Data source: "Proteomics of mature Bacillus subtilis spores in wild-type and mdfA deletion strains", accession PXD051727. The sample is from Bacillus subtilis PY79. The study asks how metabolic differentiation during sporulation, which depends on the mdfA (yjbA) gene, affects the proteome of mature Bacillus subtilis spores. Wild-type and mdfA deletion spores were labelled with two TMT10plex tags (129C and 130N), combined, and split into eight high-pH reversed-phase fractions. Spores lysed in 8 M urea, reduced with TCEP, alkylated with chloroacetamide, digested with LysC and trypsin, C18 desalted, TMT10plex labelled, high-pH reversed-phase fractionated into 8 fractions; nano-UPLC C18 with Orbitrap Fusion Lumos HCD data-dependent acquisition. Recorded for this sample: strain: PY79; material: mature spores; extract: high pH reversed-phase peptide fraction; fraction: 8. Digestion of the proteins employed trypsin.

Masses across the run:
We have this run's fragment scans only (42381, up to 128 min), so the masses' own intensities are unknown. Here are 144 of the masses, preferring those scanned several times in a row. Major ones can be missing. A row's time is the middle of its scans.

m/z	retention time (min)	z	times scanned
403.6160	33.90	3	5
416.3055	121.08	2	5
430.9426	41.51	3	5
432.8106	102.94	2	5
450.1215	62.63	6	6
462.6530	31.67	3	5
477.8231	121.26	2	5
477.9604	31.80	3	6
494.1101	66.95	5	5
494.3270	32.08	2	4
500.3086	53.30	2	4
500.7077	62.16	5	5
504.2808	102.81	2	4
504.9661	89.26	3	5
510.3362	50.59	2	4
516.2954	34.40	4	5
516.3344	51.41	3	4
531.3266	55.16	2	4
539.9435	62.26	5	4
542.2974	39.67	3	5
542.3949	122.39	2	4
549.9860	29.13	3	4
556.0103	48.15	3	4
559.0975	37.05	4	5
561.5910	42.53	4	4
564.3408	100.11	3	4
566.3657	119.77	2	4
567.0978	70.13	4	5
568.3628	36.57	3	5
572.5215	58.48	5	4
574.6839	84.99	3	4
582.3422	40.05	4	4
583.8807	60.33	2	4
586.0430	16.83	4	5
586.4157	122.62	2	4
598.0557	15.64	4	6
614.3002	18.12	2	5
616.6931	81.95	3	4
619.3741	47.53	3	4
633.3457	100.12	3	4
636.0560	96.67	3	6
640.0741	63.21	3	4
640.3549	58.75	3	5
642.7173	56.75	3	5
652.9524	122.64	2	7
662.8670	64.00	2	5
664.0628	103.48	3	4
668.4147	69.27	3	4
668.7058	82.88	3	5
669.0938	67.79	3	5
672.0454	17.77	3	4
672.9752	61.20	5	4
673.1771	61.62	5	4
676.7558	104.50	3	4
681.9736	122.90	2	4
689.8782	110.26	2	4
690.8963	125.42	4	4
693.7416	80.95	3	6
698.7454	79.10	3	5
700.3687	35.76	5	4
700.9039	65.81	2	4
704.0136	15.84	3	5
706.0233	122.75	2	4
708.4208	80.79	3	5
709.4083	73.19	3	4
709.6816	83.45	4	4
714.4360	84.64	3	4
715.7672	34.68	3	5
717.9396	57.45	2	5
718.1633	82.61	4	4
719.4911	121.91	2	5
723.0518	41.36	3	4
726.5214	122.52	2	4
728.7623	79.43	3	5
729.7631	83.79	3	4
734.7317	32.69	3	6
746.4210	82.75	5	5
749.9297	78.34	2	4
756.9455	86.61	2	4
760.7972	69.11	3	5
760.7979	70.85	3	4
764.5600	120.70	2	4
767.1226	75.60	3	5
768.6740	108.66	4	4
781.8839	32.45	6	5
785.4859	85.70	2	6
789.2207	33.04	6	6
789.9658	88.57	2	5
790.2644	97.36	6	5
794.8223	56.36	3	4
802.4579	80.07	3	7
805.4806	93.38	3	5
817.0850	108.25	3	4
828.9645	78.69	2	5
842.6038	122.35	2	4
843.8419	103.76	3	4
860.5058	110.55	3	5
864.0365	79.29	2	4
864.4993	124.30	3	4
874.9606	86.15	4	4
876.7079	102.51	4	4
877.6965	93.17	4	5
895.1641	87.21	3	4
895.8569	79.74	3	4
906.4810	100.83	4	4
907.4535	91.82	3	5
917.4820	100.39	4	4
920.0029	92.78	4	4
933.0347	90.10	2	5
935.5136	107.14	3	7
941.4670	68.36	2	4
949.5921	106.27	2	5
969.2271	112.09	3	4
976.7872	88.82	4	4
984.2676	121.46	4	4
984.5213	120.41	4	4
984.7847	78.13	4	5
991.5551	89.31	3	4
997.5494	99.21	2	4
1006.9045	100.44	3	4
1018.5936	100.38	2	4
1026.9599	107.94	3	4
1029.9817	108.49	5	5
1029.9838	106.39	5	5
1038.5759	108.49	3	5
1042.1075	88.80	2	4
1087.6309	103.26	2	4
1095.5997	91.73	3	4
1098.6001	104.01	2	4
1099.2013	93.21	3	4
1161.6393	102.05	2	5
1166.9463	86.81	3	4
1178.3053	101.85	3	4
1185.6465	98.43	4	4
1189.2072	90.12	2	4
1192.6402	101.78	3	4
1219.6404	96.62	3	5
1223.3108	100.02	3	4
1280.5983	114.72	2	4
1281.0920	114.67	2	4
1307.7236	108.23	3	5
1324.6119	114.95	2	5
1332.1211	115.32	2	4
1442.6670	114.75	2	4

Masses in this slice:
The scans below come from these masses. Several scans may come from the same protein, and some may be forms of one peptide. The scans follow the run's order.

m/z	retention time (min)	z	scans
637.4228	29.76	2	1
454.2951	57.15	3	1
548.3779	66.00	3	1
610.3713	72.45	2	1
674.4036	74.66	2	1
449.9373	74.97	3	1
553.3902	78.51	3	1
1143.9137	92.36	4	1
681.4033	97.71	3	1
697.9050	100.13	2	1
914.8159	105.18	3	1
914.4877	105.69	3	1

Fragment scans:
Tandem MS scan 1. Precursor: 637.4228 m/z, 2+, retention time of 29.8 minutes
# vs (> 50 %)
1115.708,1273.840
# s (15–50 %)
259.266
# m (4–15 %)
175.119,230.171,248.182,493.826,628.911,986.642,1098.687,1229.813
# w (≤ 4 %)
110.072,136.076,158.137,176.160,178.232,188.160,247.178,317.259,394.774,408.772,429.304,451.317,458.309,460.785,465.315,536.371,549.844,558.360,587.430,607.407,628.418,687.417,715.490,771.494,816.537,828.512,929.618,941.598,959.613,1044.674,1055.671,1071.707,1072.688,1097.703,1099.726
Matches:
1) [TMT6plex]-K[TMT6plex]QTLGIR 90%
Source protein: Teichoic acid poly(glycerol phosphate) polymerase (tagF, P13485)
Explained peaks:
175.12: y1 +R
458.31: y4 +LGI
687.42: y6 +QT
587.43: b1 +[TMT6plex]-K[TMT6plex]
715.49: b2 +Q
816.54: b3 +T
929.62: b4 +L
465.32: b4 2+
986.64: b5 +G
493.83: b5 2+
1099.73: b6 +I
628.42: prec-H2O 2+
628.91: prec-NH3 2+
1273.84: prec
230.17: intact tag

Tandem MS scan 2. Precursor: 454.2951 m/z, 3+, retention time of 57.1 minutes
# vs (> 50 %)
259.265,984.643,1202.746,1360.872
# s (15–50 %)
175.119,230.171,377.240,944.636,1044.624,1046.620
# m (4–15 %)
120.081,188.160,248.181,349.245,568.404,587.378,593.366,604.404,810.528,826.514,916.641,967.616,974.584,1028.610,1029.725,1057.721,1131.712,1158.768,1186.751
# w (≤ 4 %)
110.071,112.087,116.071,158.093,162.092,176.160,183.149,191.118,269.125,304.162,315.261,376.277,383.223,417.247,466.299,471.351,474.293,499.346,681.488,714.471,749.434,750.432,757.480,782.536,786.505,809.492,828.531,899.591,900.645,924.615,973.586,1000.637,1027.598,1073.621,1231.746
Matches:
1) [TMT6plex]-FPIK[TMT6plex]LER 99%
Source protein: Teichoic acid poly(glycerol phosphate) polymerase (tagF, P13485)
Explained peaks:
175.12: y1 +R
304.16: y2 +E
417.25: y3 +L
984.64: y6 +PIK[TMT6plex]
377.24: b1 +[TMT6plex]-F
474.29: b2 +P
587.38: b3 +I
944.64: b4 +K[TMT6plex]
1057.72: b5 +L
158.09: y1-NH3
757.48: y4-NH3
967.62: y6-NH3
349.25: a1
916.64: a4
1029.73: a5
1360.87: prec
568.40: int PIK[TMT6plex]
681.49: int PIK[TMT6plex]L
810.53: int PIK[TMT6plex]LE
112.09: R-NH3 immonium
120.08: F immonium
230.17: intact tag

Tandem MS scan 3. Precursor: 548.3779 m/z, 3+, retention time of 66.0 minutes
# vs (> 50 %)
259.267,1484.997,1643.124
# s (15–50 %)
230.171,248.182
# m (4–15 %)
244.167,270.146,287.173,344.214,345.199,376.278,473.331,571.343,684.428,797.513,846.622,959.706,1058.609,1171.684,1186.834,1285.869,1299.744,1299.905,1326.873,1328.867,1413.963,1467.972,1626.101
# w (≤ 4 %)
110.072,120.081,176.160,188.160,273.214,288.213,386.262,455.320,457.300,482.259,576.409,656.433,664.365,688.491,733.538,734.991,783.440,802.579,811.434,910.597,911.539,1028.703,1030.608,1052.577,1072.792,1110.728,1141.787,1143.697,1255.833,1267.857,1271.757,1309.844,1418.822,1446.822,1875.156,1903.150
Matches:
1) [TMT6plex]-NLNLILK[TMT6plex]K[TMT6plex] 90%
Source protein: Teichoic acid poly(glycerol phosphate) polymerase (tagF, P13485)
Explained peaks:
376.28: y1 +K[TMT6plex]
733.54: y2 +K[TMT6plex]
846.62: y3 +L
959.71: y4 +I
1072.79: y5 +L
1186.83: y6 +N
344.21: b1 +[TMT6plex]-N
457.30: b2 +L
571.34: b3 +N
684.43: b4 +L
797.51: b5 +I
910.60: b6 +L
1267.86: b7 +K[TMT6plex]
656.43: a4
1643.12: prec
230.17: intact tag

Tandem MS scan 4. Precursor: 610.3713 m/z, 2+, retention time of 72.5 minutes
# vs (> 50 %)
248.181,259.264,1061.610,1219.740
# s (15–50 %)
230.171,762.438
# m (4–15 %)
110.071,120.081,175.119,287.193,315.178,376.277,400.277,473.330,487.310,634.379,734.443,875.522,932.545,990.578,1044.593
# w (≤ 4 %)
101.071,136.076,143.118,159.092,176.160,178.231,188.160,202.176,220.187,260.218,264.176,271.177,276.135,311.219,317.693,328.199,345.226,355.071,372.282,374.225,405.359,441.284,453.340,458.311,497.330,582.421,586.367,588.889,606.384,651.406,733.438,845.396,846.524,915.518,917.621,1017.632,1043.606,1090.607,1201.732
Matches:
1) [TMT6plex]-GSLFQLGLR 99%
Source protein: Uncharacterized protein YppC (yppC, P39791)
Explained peaks:
175.12: y1 +R
345.23: y3 +GL
458.31: y4 +L
586.37: y5 +Q
733.44: y6 +F
846.52: y7 +L
287.19: b1 +[TMT6plex]-G
374.23: b2 +S
487.31: b3 +L
634.38: b4 +F
762.44: b5 +Q
875.52: b6 +L
932.55: b7 +G
271.18: y2-NH3
328.20: y3-NH3
441.28: y4-NH3
915.52: b7-NH3
606.38: a4
734.44: a5
1219.74: prec
101.07: Q immonium
120.08: F immonium
230.17: intact tag

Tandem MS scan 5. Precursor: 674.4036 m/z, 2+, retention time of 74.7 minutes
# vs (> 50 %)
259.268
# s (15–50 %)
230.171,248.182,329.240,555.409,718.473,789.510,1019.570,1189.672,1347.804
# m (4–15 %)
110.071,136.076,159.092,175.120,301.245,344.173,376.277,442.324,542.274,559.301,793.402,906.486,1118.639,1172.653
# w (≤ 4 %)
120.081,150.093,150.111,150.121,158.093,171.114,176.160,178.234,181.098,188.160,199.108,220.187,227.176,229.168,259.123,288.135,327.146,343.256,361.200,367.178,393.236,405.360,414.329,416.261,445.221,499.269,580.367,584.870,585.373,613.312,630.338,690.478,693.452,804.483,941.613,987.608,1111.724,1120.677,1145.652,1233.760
Matches:
1) [TMT6plex]-VILYAPTWR 99%
Source protein: Teichoic acid poly(glycerol phosphate) polymerase (tagF, P13485)
Explained peaks:
175.12: y1 +R
361.20: y2 +W
559.30: y4 +PT
630.34: y5 +A
793.40: y6 +Y
906.49: y7 +L
1019.57: y8 +I
329.24: b1 +[TMT6plex]-V
442.32: b2 +I
555.41: b3 +L
718.47: b4 +Y
789.51: b5 +A
987.61: b7 +PT
158.09: y1-NH3
344.17: y2-NH3
445.22: y3-NH3
542.27: y4-NH3
613.31: y5-NH3
301.25: a1
414.33: a2
690.48: a4
1347.80: prec
136.08: Y immonium
159.09: W immonium
230.17: intact tag

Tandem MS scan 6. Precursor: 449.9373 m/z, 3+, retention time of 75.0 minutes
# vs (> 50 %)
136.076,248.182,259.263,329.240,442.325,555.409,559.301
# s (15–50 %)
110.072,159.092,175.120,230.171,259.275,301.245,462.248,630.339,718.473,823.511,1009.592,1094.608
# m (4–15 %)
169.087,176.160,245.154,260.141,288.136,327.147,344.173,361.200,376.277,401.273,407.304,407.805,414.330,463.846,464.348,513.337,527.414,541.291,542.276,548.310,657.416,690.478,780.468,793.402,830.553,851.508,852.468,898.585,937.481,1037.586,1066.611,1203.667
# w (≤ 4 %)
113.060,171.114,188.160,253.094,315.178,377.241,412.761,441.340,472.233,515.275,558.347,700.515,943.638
Same neutral mass as scan 5, at another charge and at about the same time. Recurring here: scan 5's b2, b3, b4, y1, y2, y4, y5 and y6.
Matches:
1) [TMT6plex]-VILYAPTWR 99%
Source protein: Teichoic acid poly(glycerol phosphate) polymerase (tagF, P13485)
Explained peaks:
175.12: y1 +R
361.20: y2 +W
462.25: y3 +T
559.30: y4 +P
630.34: y5 +A
793.40: y6 +Y
329.24: b1 +[TMT6plex]-V
442.33: b2 +I
555.41: b3 +L
718.47: b4 +Y
344.17: y2-NH3
541.29: y4-H2O
542.28: y4-NH3
301.25: a1
414.33: a2
527.41: a3
690.48: a4
260.14: int TW-CO
288.14: int TW
136.08: Y immonium
159.09: W immonium
230.17: intact tag

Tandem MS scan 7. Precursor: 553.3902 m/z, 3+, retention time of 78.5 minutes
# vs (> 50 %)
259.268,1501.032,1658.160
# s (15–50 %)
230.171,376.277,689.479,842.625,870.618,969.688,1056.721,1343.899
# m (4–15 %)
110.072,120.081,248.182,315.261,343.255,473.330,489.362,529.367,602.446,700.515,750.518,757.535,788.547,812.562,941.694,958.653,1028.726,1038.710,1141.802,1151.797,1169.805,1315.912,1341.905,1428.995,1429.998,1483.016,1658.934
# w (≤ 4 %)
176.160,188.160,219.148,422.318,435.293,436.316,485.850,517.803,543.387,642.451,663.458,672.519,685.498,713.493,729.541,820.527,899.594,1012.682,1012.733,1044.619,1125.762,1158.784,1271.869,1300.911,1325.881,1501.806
Matches:
1) [TMT6plex]-LK[TMT6plex]GLVSIIK[TMT6plex] 99%
Source protein: Teichoic acid poly(glycerol phosphate) polymerase (tagF, P13485)
Explained peaks:
376.28: y1 +K[TMT6plex]
489.36: y2 +I
602.45: y3 +I
689.48: y4 +S
788.55: y5 +V
958.65: y7 +GL
1315.91: y8 +K[TMT6plex]
343.26: b1 +[TMT6plex]-L
700.52: b2 +K[TMT6plex]
757.54: b3 +G
870.62: b4 +L
969.69: b5 +V
1056.72: b6 +S
1169.81: b7 +I
1038.71: b6-H2O
1151.80: b7-H2O
315.26: a1
672.52: a2
729.54: a3
842.63: a4
941.69: a5
1028.73: a6
1658.16: prec
230.17: intact tag

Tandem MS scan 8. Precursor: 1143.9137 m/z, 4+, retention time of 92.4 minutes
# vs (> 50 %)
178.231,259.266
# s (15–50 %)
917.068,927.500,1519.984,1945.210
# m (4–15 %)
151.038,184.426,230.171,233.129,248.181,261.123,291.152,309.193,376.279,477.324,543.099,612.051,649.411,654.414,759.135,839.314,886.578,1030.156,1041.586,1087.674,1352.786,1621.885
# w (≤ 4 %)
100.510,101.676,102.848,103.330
Matches:
1) [TMT6plex]-K[TMT6plex]AIDYLK[TMT6plex]PGSAIINTTSINPYVGNPTLIDYTATK[TMT6plex] isolated at M+3 50%
Source protein: General stress protein 39 (ydaD, P80873), if the peptide is right
Explained peaks:
376.28: y1 +K[TMT6plex]
477.32: y2 +T
649.41: y4 +TA
927.50: y6 +DY
886.58: b4
1519.98: b7 +YLK[TMT6plex]
1945.21: b12
230.17: intact tag

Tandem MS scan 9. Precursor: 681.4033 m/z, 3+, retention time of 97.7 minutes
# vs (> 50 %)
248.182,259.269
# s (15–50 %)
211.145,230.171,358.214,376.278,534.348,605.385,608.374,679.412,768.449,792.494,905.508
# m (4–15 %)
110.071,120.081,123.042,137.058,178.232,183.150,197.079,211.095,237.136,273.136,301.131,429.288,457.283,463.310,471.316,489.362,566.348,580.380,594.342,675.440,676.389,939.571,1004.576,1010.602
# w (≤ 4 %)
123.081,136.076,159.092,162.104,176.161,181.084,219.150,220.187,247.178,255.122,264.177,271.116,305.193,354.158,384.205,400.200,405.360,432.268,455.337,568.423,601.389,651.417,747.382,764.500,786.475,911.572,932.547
Matches:
1) [TMT6plex]-QLHALFAVEQWLK[TMT6plex] isolated at M+1 99%
Source protein: Uncharacterized protein YppC (yppC, P39791)
Explained peaks:
376.28: y1 +K[TMT6plex]
489.36: y2 +L
675.44: y3 +W
932.55: y5 +EQ
471.32: b2 +[TMT6plex]-QL
608.37: b3 +H
679.41: b4 +A
792.49: b5 +L
939.57: b6 +F
1010.60: b7 +A
786.48: y4-NH3
580.38: a3
651.42: a4
764.50: a5
911.57: a6
110.07: H immonium
120.08: F immonium
159.09: W immonium
230.17: intact tag

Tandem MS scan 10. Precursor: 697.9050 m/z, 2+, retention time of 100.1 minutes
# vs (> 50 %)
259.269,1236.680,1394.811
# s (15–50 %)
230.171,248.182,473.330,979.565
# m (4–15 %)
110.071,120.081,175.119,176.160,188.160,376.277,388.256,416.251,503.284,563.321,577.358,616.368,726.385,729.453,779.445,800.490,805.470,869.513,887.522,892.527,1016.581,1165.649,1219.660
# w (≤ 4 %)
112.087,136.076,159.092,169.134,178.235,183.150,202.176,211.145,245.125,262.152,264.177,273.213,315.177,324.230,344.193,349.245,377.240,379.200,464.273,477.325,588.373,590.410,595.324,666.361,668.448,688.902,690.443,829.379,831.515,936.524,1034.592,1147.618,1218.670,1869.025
Matches:
1) [TMT6plex]-WSLLASFVSR 99%
Source protein: Uncharacterized protein YppC (yppC, P39791)
Explained peaks:
175.12: y1 +R
262.15: y2 +S
595.32: y5 +SFV
666.36: y6 +A
779.45: y7 +L
892.53: y8 +L
979.57: y9 +S
416.25: b1 +[TMT6plex]-W
503.28: b2 +S
616.37: b3 +L
729.45: b4 +L
800.49: b5 +A
887.52: b6 +S
1034.59: b7 +F
245.13: y2-NH3
344.19: y3-NH3
869.51: b6-H2O
1016.58: b7-H2O
388.26: a1
588.37: a3
688.90: prec-H2O 2+
1394.81: prec
112.09: R-NH3 immonium
120.08: F immonium
159.09: W immonium
230.17: intact tag

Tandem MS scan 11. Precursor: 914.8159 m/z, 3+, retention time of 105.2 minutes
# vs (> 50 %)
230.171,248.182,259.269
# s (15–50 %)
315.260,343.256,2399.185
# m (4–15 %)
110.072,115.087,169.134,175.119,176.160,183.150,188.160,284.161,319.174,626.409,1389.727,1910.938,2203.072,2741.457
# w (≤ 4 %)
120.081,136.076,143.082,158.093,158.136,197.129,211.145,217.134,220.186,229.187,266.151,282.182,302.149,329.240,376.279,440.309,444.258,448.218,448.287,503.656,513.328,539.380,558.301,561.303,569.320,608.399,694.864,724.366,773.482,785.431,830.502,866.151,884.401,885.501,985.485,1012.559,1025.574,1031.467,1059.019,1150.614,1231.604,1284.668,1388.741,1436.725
Matches:
1) [TMT6plex]-LPVSFGPFYDK[TMT6plex]FC[Carbamidomethyl]YLESGR isolated at M+2 99%
Source protein: Teichoic acid poly(glycerol phosphate) polymerase (tagF, P13485)
Explained peaks:
175.12: y1 +R
319.17: y3 +SG
448.22: y4 +E
561.30: y5 +L
724.37: y6 +Y
884.40: y7 +C[Carbamidomethyl]
1031.47: y8 +F
1388.74: y9 +K[TMT6plex]
694.86: y9 2+
1910.94: y13
343.26: b1 +[TMT6plex]-L
440.31: b2 +P
539.38: b3 +V
626.41: b4 +S
773.48: b5 +F
830.50: b6 +G
158.09: y1-NH3
302.15: y3-NH3
608.40: b4-H2O
315.26: a1
266.15: int PVS-H2O
284.16: int PVS
120.08: F immonium
136.08: Y immonium
230.17: intact tag

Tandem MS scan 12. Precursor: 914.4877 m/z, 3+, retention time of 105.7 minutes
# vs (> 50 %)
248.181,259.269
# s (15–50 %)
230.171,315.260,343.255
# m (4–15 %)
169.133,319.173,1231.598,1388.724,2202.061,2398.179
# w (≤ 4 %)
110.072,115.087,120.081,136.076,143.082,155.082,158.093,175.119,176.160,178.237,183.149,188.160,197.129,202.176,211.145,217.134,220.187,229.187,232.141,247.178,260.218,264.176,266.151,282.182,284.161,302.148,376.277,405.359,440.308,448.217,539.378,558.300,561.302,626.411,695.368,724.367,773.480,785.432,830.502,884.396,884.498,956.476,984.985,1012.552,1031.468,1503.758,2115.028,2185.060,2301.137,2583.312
Matches:
1) [TMT6plex]-LPVSFGPFYDK[TMT6plex]FC[Carbamidomethyl]YLESGR isolated at M+1 90%
Source protein: Teichoic acid poly(glycerol phosphate) polymerase (tagF, P13485)
Explained peaks:
175.12: y1 +R
232.14: y2 +G
319.17: y3 +S
448.22: y4 +E
561.30: y5 +L
724.37: y6 +Y
884.40: y7 +C[Carbamidomethyl]
1031.47: y8 +F
1388.72: y9 +K[TMT6plex]
1503.76: y10 +D
2115.03: y15
2202.06: y16 +S
2301.14: y17 +V
2398.18: y18 +P
343.26: b1 +[TMT6plex]-L
440.31: b2 +P
539.38: b3 +V
626.41: b4 +S
773.48: b5 +F
830.50: b6 +G
158.09: y1-NH3
302.15: y3-NH3
315.26: a1
266.15: int PVS-H2O
284.16: int PVS
120.08: F immonium
136.08: Y immonium
230.17: intact tag

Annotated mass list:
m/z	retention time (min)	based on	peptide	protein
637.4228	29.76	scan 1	[TMT6plex]-K[TMT6plex]QTLGIR	tagF
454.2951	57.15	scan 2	[TMT6plex]-FPIK[TMT6plex]LER	tagF
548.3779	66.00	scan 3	[TMT6plex]-NLNLILK[TMT6plex]K[TMT6plex]	tagF
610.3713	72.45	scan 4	[TMT6plex]-GSLFQLGLR	yppC
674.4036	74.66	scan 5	[TMT6plex]-VILYAPTWR	tagF
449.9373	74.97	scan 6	[TMT6plex]-VILYAPTWR	tagF
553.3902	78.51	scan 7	[TMT6plex]-LK[TMT6plex]GLVSIIK[TMT6plex]	tagF
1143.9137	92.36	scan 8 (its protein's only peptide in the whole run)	[TMT6plex]-K[TMT6plex]AIDYLK[TMT6plex]PGSAIINTTSINPYVGNPTLIDYTATK[TMT6plex] isolated at M+3 (uncertain)	ydaD, if the peptide is right (rests on one peptide)
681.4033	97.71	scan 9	[TMT6plex]-QLHALFAVEQWLK[TMT6plex] isolated at M+1	yppC
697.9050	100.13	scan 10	[TMT6plex]-WSLLASFVSR	yppC
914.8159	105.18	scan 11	[TMT6plex]-LPVSFGPFYDK[TMT6plex]FC[Carbamidomethyl]YLESGR isolated at M+2	tagF
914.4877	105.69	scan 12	[TMT6plex]-LPVSFGPFYDK[TMT6plex]FC[Carbamidomethyl]YLESGR isolated at M+1	tagF

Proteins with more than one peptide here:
- Scans 1, 2, 3, 5, 6, 7, 11 and 12: 6 peptides of Teichoic acid poly(glycerol phosphate) polymerase (tagF, P13485). These scans cover residues 203-210, 220-226, 297-305, 321-327, 568-576 and 715-733 of its 746 residues.
- Scans 4, 9 and 10: 3 peptides of Uncharacterized protein YppC (yppC, P39791). These scans cover residues 46-55, 66-74 and 307-319 of its 320 residues.